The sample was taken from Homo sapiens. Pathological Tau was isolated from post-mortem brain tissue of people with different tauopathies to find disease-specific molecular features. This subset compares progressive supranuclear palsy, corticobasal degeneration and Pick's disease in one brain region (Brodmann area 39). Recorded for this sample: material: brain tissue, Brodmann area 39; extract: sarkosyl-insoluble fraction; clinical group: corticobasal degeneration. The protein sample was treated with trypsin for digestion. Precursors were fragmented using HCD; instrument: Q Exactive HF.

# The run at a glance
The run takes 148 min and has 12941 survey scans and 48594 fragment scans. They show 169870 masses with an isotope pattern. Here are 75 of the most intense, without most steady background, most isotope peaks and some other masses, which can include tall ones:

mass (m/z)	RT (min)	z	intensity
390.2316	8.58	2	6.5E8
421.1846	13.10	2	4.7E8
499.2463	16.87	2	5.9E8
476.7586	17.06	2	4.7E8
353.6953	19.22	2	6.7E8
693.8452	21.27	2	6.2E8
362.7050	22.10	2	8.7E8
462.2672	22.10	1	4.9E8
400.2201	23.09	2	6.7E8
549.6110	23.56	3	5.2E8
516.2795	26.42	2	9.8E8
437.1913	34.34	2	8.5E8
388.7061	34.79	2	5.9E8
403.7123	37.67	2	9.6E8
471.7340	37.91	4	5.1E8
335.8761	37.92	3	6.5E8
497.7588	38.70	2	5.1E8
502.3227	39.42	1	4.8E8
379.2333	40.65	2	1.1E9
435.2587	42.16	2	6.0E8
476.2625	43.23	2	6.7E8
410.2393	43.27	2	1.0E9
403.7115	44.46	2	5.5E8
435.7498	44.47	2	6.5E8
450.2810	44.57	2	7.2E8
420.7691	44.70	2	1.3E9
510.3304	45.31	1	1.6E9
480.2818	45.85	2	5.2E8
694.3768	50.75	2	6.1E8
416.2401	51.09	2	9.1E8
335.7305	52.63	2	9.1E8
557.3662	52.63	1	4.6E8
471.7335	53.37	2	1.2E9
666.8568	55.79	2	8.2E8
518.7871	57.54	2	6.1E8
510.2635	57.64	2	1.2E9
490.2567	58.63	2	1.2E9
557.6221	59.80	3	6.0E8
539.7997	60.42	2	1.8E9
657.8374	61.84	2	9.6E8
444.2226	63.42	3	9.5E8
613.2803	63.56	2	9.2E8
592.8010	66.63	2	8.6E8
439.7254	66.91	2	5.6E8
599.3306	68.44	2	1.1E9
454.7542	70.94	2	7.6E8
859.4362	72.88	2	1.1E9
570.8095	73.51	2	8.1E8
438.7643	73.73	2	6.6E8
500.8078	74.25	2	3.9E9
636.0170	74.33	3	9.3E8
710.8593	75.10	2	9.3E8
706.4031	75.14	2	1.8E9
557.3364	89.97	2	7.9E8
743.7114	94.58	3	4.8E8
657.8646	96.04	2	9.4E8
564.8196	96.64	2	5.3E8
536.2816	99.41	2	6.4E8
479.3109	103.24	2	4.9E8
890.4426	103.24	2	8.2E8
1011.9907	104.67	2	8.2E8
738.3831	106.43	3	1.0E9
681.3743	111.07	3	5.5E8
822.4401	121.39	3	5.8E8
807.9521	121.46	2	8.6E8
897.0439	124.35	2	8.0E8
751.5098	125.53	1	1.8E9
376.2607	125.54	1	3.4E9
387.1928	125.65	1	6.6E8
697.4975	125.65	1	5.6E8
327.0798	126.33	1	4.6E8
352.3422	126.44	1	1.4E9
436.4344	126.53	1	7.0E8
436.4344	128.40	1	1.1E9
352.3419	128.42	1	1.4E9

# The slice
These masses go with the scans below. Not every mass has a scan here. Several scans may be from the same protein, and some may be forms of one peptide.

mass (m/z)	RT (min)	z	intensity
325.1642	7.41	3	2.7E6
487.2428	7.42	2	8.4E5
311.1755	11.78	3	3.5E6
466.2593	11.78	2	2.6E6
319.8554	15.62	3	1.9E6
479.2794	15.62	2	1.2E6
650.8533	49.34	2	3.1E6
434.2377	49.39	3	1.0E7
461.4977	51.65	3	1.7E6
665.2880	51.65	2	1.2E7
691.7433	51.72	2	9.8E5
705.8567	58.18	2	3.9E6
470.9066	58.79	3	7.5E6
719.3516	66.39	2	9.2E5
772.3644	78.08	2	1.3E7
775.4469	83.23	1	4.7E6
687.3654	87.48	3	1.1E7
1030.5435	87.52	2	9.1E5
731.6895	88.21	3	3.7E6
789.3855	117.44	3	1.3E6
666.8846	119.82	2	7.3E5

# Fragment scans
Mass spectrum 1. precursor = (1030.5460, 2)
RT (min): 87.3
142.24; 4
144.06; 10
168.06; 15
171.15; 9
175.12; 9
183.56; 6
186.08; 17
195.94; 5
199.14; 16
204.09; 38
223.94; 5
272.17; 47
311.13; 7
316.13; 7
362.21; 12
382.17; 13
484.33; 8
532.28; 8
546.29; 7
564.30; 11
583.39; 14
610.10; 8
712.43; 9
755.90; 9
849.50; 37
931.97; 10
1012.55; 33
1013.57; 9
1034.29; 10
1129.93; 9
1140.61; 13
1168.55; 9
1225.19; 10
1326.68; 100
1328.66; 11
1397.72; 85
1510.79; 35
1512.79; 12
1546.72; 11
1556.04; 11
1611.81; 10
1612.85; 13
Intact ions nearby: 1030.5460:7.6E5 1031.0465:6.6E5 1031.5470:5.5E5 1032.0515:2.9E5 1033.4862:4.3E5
Match: VVYSTLAGEQYHEVLVPR (0.99)
Protein: Tenascin-R (TNR, Q92752)
What each peak is:
ion	m/z
y1 +R	175.12
y2 +P	272.17
y4 +LV	484.33
y5 +V	583.39
y6 +E	712.43
y7 +H	849.50
y8 +Y	1012.55
y9 +Q	1140.61
y11 +GE	1326.68
y12 +A	1397.72
y13 +L	1510.79
y13²⁺	755.90
b2 +VV	199.14
b3 +Y	362.21
b5-H2O	532.28
a2	171.15

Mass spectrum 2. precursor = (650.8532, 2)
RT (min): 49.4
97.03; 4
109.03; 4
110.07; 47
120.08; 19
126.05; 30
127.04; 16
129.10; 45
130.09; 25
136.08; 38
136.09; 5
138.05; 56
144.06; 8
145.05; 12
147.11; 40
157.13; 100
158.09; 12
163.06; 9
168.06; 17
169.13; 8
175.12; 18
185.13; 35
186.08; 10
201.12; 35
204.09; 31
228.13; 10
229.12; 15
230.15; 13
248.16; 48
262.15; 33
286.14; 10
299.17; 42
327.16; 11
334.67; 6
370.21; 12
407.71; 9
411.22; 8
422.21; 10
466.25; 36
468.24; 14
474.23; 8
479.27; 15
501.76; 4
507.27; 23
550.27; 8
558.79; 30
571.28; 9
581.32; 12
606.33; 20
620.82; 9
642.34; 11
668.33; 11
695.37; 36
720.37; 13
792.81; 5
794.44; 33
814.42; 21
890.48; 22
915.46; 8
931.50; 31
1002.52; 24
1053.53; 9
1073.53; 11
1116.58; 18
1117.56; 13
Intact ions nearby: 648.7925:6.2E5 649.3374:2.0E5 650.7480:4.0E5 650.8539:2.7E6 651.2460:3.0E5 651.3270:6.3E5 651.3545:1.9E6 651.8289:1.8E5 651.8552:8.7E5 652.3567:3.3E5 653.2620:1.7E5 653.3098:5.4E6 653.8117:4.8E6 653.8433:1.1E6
Match: AINAHVNLGYTK (0.99)
Protein: Protein NipSnap homolog 3B (NIPSNAP3B, Q9BS92)
What each peak is:
ion	m/z
y1 +K	147.11
y2 +T	248.16
y3 +Y	411.22
y4 +G	468.24
y5 +L	581.32
y6 +N	695.37
y7 +V	794.44
y8 +H	931.50
y8²⁺	466.25
y9 +A	1002.52
y9²⁺	501.76
y10 +N	1116.58
y10²⁺	558.79
b2 +AI	185.13
b3 +N	299.17
b4 +A	370.21
b5 +H	507.27
b6 +V	606.33
b7 +N	720.37
b9 +LG	890.48
b10 +Y	1053.53
y1-H2O	129.10
y1-NH3	130.09
y2-H2O	230.15
y10-NH3²⁺	550.27
a2	157.13
a5	479.27
p-NH3²⁺	642.34
internal IN	228.13
internal NAHV	422.21
H immonium	110.07
Y immonium	136.08

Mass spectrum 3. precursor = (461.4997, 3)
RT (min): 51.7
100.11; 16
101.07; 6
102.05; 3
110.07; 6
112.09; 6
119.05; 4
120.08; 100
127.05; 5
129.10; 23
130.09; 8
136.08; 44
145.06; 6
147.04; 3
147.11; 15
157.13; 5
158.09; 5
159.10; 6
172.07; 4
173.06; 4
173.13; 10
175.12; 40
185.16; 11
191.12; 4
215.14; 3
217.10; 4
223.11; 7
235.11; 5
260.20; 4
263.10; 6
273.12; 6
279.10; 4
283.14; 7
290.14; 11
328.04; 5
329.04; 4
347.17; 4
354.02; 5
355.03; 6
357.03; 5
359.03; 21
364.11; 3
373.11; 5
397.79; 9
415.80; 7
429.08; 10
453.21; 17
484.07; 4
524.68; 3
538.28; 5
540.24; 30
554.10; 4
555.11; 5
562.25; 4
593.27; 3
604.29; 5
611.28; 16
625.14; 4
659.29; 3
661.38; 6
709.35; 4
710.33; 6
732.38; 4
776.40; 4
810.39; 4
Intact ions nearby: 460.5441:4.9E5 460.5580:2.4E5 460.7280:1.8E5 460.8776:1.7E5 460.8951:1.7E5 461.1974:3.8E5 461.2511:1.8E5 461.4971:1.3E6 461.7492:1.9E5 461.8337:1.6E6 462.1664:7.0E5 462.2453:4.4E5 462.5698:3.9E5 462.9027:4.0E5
Match: DGQEAAFASYDR and an iron(III) ion in place of three protons (+52.911 Da), position not fixed by the fragments (0.90)
Protein: Tenascin-R (TNR, Q92752)
What each peak is:
ion	m/z
y1 +R	175.12
y2 +D	290.14
y3 +Y	453.21
y4 +S	540.24
y5 +A	611.28
b3 +D(+52.91)GQ	354.02
b5 +EA	554.10
b6 +A	625.14
y1-NH3	158.09
y2-NH3	273.12
y5-H2O	593.27
internal YD	279.10
Q immonium	101.07
E immonium	102.05
R-NH3 immonium	112.09
F immonium	120.08
Y immonium	136.08

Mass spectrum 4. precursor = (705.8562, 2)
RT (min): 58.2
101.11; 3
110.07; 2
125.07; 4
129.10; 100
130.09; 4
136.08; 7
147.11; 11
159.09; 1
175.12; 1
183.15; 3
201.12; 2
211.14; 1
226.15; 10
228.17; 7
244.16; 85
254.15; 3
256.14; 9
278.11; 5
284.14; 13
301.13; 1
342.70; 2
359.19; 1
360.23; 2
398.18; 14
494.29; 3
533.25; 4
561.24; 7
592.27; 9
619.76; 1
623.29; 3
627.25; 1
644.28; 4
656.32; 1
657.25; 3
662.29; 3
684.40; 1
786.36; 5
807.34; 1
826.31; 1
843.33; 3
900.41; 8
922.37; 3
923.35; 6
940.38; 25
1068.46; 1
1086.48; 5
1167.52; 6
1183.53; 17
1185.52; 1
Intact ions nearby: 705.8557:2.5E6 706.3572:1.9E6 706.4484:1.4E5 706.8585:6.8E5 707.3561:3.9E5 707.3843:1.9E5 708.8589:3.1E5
Match: VKPWNYTYDPK (0.99)
Protein: Glycogenin-1 (GYG1, P46976)
What each peak is:
ion	m/z
y1 +K	147.11
y2 +P	244.16
y3 +D	359.19
y5 +TY	623.29
y6 +Y	786.36
y7 +N	900.41
y8 +W	1086.48
y9 +P	1183.53
y9²⁺	592.27
y10²⁺ +K	656.32
b2 +VK	228.17
b9	1167.52
y1-H2O	129.10
y1-NH3	130.09
y2-H2O	226.15
y8-H2O	1068.46
b2-NH3	211.14
internal PW-CO	256.14
internal NY	278.11
internal PW	284.14
internal WN	301.13
internal PWN	398.18
internal PWNY	561.24
internal PWNYT	662.29
K immonium	101.11
Y immonium	136.08
W immonium	159.09

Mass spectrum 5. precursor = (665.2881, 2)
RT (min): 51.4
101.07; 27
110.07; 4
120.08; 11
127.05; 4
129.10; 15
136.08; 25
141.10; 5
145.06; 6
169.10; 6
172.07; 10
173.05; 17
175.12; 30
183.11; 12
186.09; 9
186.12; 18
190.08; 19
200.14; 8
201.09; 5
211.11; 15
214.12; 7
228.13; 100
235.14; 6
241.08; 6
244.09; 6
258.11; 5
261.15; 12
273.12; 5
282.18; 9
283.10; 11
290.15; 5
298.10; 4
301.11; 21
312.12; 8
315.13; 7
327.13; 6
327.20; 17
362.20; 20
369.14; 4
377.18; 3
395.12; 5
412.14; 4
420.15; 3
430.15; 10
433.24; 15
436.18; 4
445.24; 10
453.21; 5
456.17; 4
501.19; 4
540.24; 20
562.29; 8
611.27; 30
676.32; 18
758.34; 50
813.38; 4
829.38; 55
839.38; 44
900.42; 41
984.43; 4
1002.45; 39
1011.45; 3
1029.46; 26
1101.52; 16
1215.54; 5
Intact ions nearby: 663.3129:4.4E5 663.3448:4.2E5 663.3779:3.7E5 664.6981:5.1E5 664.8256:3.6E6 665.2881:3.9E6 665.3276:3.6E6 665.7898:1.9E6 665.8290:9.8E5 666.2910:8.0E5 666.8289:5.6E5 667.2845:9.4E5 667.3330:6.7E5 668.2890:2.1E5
Relative to scan 3, this peptide measures about 52.92 Da lighter. Shared peaks include scan 3's y1, y2, y3, y4 and y5. Shifted by that mass: that scan's b3 to 301.11, b5 to 501.19.
Match: DGQEAAFASYDR (0.99)
Protein: Tenascin-R (TNR, Q92752)
What each peak is:
ion	m/z
y1 +R	175.12
y2 +D	290.15
y3 +Y	453.21
y4 +S	540.24
y5 +A	611.27
y6 +F	758.34
y7 +A	829.38
y8 +A	900.42
y9 +E	1029.46
b2 +DG	173.05
b3 +Q	301.11
b4 +E	430.15
b5 +A	501.19
y3-NH3	436.18
y9-H2O	1011.45
b3-H2O	283.10
b4-H2O	412.14
a2	145.06
a3	273.12
internal GQ	186.09
internal EA	201.09
internal QE	258.11
internal GQE	315.13
internal AFAS	377.18
Q immonium	101.07
F immonium	120.08
Y immonium	136.08
Probably mixed in: INVYYNEATGGK, charge 2, m/z 664.83; its peaks: b2 228.13, y3 261.15, b3 327.20, y4 362.20, y5 433.24, y7 676.32, y8 839.38, y9 1002.45, y10 1101.52

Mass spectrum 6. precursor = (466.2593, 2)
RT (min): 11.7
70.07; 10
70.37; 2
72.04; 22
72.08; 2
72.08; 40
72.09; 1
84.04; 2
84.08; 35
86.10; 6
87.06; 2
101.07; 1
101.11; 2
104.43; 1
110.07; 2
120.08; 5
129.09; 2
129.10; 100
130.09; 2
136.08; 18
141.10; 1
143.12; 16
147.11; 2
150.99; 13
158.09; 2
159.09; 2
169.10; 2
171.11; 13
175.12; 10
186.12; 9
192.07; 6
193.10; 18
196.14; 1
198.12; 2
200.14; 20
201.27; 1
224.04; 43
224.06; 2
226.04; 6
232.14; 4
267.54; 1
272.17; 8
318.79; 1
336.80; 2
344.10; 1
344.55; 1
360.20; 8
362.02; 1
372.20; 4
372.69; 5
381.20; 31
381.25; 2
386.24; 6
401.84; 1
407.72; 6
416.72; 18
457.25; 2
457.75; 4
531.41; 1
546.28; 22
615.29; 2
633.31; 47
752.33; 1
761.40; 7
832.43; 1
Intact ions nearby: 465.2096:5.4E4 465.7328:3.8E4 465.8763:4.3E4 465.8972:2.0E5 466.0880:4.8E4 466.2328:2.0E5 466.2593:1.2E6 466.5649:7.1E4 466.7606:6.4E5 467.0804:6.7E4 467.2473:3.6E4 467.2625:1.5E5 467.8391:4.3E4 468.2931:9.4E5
Match: VAKSWQGR (0.99)
Protein: Neurocan core protein (NCAN, O14594)
What each peak is:
ion	m/z
y1 +R	175.12
y2 +G	232.14
y3 +Q	360.20
y4 +W	546.28
y5 +S	633.31
y6 +K	761.40
y6²⁺	381.20
y7²⁺ +A	416.72
b2 +VA	171.11
b4 +KS	386.24
y1-NH3	158.09
y5-H2O	615.29
y6-H2O²⁺	372.20
y6-NH3²⁺	372.69
y7-H2O²⁺	407.72
a2	143.12
internal AK	200.14
V immonium	72.08
Q-NH3 immonium	84.04
K-NH3 immonium	84.08
Q immonium	101.07
K immonium	101.11
W immonium	159.09

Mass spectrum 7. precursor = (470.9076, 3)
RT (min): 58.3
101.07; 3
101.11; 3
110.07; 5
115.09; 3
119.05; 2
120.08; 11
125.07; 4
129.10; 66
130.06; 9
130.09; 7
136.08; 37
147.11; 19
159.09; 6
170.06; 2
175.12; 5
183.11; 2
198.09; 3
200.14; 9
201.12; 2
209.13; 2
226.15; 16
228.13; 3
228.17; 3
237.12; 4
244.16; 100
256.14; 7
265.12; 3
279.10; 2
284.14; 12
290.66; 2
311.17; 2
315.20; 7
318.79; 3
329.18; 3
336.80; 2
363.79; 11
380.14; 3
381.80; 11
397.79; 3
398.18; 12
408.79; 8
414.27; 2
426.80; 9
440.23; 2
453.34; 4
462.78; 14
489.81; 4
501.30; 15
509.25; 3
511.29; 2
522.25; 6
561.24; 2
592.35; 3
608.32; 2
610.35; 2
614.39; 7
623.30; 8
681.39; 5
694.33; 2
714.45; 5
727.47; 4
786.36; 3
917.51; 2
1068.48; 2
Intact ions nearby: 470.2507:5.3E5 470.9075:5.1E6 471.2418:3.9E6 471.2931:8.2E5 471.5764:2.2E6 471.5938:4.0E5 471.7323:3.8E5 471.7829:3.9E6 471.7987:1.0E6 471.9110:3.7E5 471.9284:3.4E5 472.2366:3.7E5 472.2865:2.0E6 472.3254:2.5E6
The same neutral mass as scan 4, at another charge and at about the same time. The peaks in common include scan 4's b2, y1, y2, y5 and y6.
Match: VKPWNYTYDPK (0.99)
Protein: Glycogenin-1 (GYG1, P46976)
What each peak is:
ion	m/z
y1 +K	147.11
y2 +P	244.16
y4 +YD	522.25
y5 +T	623.30
y6 +Y	786.36
b2 +VK	228.17
y1-H2O	129.10
y1-NH3	130.09
y2-H2O	226.15
y8-H2O	1068.48
b5-NH3	608.32
internal TYD	380.14
internal PWN	398.18
internal PWNY	561.24
K immonium	101.11
Y immonium	136.08
W immonium	159.09
Probably mixed in: QSLLSVAPK, charge 2, m/z 471.78; its peaks: y3 315.20, b3 329.18, y4 414.27, y5 501.30, y6 614.39, y7 727.47

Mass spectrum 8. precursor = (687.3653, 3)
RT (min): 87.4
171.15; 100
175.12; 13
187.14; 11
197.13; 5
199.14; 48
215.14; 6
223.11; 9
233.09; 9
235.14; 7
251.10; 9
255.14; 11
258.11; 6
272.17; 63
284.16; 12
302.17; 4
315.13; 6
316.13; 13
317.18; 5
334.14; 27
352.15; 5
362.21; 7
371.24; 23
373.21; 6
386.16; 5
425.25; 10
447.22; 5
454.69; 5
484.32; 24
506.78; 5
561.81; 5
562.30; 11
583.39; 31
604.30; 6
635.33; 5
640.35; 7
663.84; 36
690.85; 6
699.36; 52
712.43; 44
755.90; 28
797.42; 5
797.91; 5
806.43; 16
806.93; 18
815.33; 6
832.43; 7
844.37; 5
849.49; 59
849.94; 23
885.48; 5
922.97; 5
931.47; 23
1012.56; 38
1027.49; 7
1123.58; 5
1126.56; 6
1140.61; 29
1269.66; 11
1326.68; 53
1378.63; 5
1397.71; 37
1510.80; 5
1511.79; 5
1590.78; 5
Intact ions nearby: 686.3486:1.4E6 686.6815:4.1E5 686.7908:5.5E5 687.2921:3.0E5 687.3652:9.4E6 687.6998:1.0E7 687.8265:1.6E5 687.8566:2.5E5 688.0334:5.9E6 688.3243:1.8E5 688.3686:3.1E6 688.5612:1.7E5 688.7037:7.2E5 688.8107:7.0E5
The same neutral mass as scan 1, at another charge and at about the same time. Shared peaks include scan 1's y6, y7, y8, y9, y11, y12, y13 and y13²⁺.
Match: VVYSTLAGEQYHEVLVPR (0.99)
Protein: Tenascin-R (TNR, Q92752)
What each peak is:
ion	m/z
y1 +R	175.12
y2 +P	272.17
y3 +V	371.24
y4 +L	484.32
y5 +V	583.39
y6 +E	712.43
y7 +H	849.49
y7²⁺	425.25
y8 +Y	1012.56
y8²⁺	506.78
y9 +Q	1140.61
y10 +E	1269.66
y10²⁺	635.33
y11 +G	1326.68
y11²⁺	663.84
y12 +A	1397.71
y12²⁺	699.36
y13 +L	1510.80
y13²⁺	755.90
y14²⁺ +T	806.43
y15²⁺ +S	849.94
y16²⁺ +Y	931.47
b2 +VV	199.14
b3 +Y	362.21
y2-NH3	255.14
y9-NH3	1123.58
y9-H2O²⁺	561.81
y14-H2O²⁺	797.42
y14-NH3²⁺	797.91
a2	171.15
internal TL-CO	187.14
internal VP	197.13
internal TL	215.14
internal YS-CO	223.11
internal YS-H2O	233.09
internal YS	251.10
internal EQ	258.11
internal STL-H2O	284.16
internal STL	302.17
internal GEQ	315.13
internal YST-H2O	334.14
internal YST	352.15
internal STLA	373.21
internal AGEQ	386.16
y14²⁺ M+1	806.93

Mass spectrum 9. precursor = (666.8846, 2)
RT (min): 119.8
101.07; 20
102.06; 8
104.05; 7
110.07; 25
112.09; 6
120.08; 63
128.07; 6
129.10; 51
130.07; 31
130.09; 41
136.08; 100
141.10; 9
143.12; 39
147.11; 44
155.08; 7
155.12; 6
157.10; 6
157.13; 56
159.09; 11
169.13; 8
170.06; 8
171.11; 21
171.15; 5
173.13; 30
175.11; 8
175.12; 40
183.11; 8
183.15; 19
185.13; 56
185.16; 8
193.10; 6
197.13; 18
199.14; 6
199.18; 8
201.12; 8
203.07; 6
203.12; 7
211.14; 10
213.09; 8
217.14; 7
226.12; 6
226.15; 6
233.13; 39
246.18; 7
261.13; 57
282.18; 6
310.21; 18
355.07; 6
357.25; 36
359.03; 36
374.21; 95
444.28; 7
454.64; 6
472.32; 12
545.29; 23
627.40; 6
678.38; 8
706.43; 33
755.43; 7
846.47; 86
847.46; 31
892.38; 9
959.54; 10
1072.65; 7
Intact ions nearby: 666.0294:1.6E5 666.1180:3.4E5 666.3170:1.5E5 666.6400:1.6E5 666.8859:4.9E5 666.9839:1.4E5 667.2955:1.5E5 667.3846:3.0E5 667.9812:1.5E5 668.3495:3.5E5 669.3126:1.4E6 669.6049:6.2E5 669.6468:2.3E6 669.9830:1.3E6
Match: M(+15.99)LLIPASFSPLK (0.99)
Protein: Protein NipSnap homolog 3B (NIPSNAP3B, Q9BS92)
What each peak is:
ion	m/z
y1 +K	147.11
y3 +PL	357.25
y4 +S	444.28
y6 +SF	678.38
y8 +PA	846.47
y9 +I	959.54
y10 +L	1072.65
b2 +M(+15.99)L	261.13
b3 +L	374.21
y1-H2O	129.10
y1-NH3	130.09
b2-CH4SO	197.13
b3-CH4SO	310.21
a2	233.13
internal IPA	282.18
M immonium	104.05
F immonium	120.08

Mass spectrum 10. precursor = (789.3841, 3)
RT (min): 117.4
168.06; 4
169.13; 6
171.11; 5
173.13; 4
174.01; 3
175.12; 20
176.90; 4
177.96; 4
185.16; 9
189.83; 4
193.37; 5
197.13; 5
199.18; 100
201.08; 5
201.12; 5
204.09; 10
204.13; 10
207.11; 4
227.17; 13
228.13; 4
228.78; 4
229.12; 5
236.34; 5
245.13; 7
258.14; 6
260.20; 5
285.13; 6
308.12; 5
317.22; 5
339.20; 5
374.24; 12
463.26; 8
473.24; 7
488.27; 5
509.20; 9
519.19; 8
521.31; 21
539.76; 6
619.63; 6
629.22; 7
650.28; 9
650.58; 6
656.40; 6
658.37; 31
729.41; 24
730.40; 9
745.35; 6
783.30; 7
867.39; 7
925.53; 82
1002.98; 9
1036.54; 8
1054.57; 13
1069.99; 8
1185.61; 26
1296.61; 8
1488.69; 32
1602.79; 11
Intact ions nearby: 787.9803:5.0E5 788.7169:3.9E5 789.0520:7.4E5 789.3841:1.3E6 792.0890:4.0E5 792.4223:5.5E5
Match: IIDGGSGYLC(+71.04)EMEPVAHFGLGK as its M+2 isotope (0.99)
Protein: Cartilage acidic protein 1 (CRTAC1, Q9NQ79)
What each peak is:
ion	m/z
y2 +GK	204.13
y3 +L	317.22
y4 +G	374.24
y5 +F	521.31
y6 +H	658.37
y7 +A	729.41
y9 +PV	925.53
y9²⁺	463.26
y10 +E	1054.57
y11 +M	1185.61
y13 +C(+71.04)E	1488.69
b2 +II	227.17
b8-H2O	745.35
a2	199.18
internal PV-CO	169.13
internal VA	171.11
internal PV	197.13
internal ID-CO	201.12
internal GLG	228.13
internal ID	229.12
internal HF	285.13
internal SGY	308.12

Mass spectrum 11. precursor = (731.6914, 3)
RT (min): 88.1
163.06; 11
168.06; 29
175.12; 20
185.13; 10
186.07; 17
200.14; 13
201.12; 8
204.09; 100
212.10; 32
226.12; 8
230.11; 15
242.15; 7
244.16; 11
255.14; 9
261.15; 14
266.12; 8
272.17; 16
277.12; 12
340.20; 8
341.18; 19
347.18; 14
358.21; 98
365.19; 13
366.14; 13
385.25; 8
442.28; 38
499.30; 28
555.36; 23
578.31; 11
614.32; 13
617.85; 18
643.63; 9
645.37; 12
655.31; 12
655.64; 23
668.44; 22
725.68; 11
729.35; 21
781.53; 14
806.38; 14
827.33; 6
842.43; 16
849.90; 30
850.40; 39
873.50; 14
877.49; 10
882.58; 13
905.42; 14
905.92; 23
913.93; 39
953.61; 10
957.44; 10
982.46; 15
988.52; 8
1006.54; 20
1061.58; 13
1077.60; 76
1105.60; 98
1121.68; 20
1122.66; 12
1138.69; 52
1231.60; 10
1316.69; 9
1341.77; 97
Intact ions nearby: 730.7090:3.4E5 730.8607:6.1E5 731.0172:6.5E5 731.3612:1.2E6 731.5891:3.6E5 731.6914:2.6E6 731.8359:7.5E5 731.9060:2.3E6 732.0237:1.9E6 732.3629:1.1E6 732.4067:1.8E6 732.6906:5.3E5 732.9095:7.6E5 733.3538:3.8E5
Match: AN(+1054.37)ATLLLGPLR (0.90)
Protein: Neurocan core protein (NCAN, O14594)
What each peak is:
ion	m/z
y1 +R	175.12
y3 +PL	385.25
y4 +G	442.28
y5 +L	555.36
y6 +L	668.44
y7 +L	781.53
y8 +T	882.58
y9 +A	953.61
HexNAc-2H2O	168.06
HexNAc-H2O	186.07
HexNAc	204.09
HexHexNAc	366.14
Y0	1138.69
Y1	1341.77

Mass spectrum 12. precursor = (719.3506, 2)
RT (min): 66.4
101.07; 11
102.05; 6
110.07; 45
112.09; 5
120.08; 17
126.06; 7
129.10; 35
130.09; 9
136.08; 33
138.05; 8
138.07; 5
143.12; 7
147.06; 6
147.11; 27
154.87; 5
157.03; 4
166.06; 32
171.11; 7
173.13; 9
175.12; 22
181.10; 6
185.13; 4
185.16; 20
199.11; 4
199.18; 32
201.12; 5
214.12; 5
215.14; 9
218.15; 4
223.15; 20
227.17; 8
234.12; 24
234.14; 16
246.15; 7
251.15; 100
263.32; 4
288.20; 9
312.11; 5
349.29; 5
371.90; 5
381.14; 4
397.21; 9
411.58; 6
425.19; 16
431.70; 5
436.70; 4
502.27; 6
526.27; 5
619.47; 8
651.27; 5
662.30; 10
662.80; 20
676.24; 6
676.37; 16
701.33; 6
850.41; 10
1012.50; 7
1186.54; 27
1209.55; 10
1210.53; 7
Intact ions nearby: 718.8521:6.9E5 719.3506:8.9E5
Match: LHC(+71.04)WSLTQYSK as its M+1 isotope (0.99)
Protein: Glycogenin-1 (GYG1, P46976)
What each peak is:
ion	m/z
y1 +K	147.11
y2 +S	234.14
y3 +Y	397.21
y8	1012.50
y9 +C(+71.04)	1186.54
y10²⁺ +H	662.30
b2 +LH	251.15
b3 +C(+71.04)	425.19
y1-H2O	129.10
y1-NH3	130.09
a2	223.15
internal SL-CO	173.13
internal SL	201.12
internal LT	215.14
internal HC(+71.04)	312.11
Q immonium	101.07
H immonium	110.07
Y immonium	136.08
y10²⁺ M+1	662.80

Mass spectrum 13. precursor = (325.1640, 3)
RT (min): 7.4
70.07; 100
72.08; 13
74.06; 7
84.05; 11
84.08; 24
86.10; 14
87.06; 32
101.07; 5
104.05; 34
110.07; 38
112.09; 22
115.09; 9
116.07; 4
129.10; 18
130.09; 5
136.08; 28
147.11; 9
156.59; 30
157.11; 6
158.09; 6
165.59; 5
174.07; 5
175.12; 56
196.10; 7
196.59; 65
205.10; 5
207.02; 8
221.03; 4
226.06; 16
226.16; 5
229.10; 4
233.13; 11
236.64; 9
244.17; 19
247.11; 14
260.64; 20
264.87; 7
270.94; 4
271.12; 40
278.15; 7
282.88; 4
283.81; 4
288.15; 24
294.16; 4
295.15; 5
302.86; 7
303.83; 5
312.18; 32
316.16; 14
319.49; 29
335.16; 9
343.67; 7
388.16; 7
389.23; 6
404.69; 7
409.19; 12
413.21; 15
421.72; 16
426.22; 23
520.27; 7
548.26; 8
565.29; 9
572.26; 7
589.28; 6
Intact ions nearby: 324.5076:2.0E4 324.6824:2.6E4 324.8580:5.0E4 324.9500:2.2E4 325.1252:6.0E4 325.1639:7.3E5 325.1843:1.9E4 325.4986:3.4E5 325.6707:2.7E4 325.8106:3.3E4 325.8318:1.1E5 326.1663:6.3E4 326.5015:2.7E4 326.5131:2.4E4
Match: MRPYNHR (0.99)
Protein: Tenascin-R (TNR, Q92752)
What each peak is:
ion	m/z
y1 +R	175.12
y2 +H	312.18
y2²⁺	156.59
y3 +N	426.22
y4 +Y	589.28
y5²⁺ +P	343.67
y6²⁺ +R	421.72
b2 +MR	288.15
b4 +PY	548.26
y1-H2O	157.11
y1-NH3	158.09
y3-NH3	409.19
y3-NH3²⁺	205.10
y4-NH3	572.26
y5-NH3²⁺	335.16
y6-NH3²⁺	413.21
b2-NH3	271.12
a4	520.27
p-NH3³⁺	319.49
P immonium	70.07
N immonium	87.06
M immonium	104.05
H immonium	110.07
R-NH3 immonium	112.09
Y immonium	136.08

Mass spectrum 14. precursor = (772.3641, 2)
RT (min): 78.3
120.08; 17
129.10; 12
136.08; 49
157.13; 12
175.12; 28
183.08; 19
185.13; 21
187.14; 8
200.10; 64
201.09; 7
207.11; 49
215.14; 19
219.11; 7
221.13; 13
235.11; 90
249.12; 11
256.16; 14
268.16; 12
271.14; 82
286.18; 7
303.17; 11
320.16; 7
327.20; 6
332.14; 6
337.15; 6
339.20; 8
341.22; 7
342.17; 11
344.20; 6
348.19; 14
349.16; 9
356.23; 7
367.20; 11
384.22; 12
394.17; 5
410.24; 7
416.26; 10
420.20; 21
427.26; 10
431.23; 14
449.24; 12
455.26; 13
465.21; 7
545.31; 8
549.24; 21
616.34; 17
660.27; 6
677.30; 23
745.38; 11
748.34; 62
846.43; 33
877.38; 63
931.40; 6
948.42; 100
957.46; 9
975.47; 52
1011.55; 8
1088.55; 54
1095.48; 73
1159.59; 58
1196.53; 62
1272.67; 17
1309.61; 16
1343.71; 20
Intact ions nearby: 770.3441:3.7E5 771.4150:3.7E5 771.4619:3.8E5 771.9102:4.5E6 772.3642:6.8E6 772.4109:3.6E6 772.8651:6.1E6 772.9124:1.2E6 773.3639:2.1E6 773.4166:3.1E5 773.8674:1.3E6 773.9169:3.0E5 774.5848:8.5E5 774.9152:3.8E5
Match: YALTFAEAQEAC(+71.04)R (0.99)
Protein: Neurocan core protein (NCAN, O14594)
What each peak is:
ion	m/z
y1 +R	175.12
y3 +AC(+71.04)	420.20
y4 +E	549.24
y5 +Q	677.30
y6 +A	748.34
y7 +E	877.38
y8 +A	948.42
y9 +F	1095.48
y10 +T	1196.53
y11 +L	1309.61
b2 +YA	235.11
b3 +L	348.19
b4 +T	449.24
y2-NH3	332.14
y5-NH3	660.27
b4-H2O	431.23
a2	207.11
internal AL-CO	157.13
internal AE-H2O	183.08
internal AL	185.13
internal LT-CO	187.14
internal AE	201.09
internal LT	215.14
internal FA	219.11
internal TF-CO	221.13
internal TF	249.12
internal ALT-H2O	268.16
internal ALT	286.18
internal TFA	320.16
F immonium	120.08
Y immonium	136.08
Probably mixed in: AQALAIETEAELQR, charge 2, m/z 771.91; its peaks: b2 200.10, b3 271.14, b4 384.22, y3 416.26, b5 455.26, y4 545.31, y5 616.34, y6 745.38, y7 846.43, y8 975.47, y9 1088.55, y10 1159.59, y11 1272.67, y12 1343.71

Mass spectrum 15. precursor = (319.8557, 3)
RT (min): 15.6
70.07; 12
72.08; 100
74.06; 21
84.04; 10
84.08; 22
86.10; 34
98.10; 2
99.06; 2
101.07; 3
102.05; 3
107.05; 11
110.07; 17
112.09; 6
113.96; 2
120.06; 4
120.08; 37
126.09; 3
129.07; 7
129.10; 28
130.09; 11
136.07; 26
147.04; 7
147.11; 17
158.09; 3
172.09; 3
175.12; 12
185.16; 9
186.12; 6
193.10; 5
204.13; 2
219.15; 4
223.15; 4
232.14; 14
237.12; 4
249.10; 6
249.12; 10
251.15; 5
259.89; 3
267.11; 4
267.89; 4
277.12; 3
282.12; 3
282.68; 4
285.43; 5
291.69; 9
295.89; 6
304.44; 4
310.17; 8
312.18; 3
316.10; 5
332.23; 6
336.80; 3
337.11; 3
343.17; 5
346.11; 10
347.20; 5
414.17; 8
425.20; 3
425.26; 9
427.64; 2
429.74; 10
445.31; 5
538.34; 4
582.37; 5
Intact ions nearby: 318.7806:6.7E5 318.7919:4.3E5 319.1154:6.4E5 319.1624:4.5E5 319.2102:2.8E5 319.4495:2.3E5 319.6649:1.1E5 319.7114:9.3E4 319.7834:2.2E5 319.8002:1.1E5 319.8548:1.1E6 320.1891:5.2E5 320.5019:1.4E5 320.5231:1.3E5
Match: VFEHIGKK (0.99)
Protein: Catalase (CAT, P04040)
What each peak is:
ion	m/z
y1 +K	147.11
y1²⁺	74.06
y3 +GK	332.23
y4 +I	445.31
y5 +H	582.37
y5²⁺	291.69
y7²⁺ +FE	429.74
y1-H2O	129.10
y1-NH3	130.09
y6-H2O²⁺	347.20
a2	219.15
internal GK	186.12
internal HI-CO	223.15
internal EH-H2O	249.10
internal FE-CO	249.12
internal HI	251.15
internal EH	267.11
internal FE	277.12
internal FEH	414.17
V immonium	72.08
E-H2O immonium	84.04
K-NH3 immonium	84.08
L/I immonium	86.10
E immonium	102.05
H immonium	110.07
F immonium	120.08

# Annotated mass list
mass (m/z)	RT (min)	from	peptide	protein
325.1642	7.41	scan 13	MRPYNHR	TNR
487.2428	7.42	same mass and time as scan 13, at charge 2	MRPYNHR	TNR
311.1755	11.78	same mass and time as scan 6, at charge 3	VAKSWQGR	NCAN
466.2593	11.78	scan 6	VAKSWQGR	NCAN
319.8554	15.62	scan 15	VFEHIGKK	CAT
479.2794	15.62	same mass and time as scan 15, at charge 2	VFEHIGKK	CAT
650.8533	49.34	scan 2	AINAHVNLGYTK	NIPSNAP3B
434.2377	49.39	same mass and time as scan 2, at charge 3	AINAHVNLGYTK	NIPSNAP3B
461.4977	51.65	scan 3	DGQEAAFASYDR plus an iron(III) ion in place of three protons (+52.911 Da), site not determined	TNR
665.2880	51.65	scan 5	DGQEAAFASYDR	TNR
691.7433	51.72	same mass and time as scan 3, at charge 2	DGQEAAFASYDR plus an iron(III) ion in place of three protons (+52.911 Da), site not determined	TNR
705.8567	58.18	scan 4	VKPWNYTYDPK	GYG1
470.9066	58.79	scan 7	VKPWNYTYDPK	GYG1
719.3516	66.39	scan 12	LHC(+71.04)WSLTQYSK as its M+1 isotope	GYG1
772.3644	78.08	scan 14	YALTFAEAQEAC(+71.04)R	NCAN
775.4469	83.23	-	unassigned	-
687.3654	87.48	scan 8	VVYSTLAGEQYHEVLVPR	TNR
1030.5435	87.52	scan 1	VVYSTLAGEQYHEVLVPR	TNR
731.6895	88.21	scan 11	AN(+1054.37)ATLLLGPLR	NCAN
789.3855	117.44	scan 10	IIDGGSGYLC(+71.04)EMEPVAHFGLGK as its M+2 isotope	CRTAC1
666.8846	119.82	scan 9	M(+15.99)LLIPASFSPLK	NIPSNAP3B

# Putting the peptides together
- Scans 1, 3, 5, 8 and 13: 3 peptides of Tenascin-R (TNR, Q92752). These scans cover residues 626-643, 1232-1243 and 1340-1346 of its 1358 residues.
- Scans 2 and 9: 2 peptides of Protein NipSnap homolog 3B (NIPSNAP3B, Q9BS92). These scans cover residues 168-179 and 236-247 of its 247 residues.
- Scans 4, 7 and 12: 2 peptides of Glycogenin-1 (GYG1, P46976). These scans cover residues 87-97 and 217-227 of its 350 residues.
- Scans 6, 11 and 14: 3 peptides of Neurocan core protein (NCAN, O14594). These scans cover residues 103-110, 121-131 and 171-183 of its 1321 residues.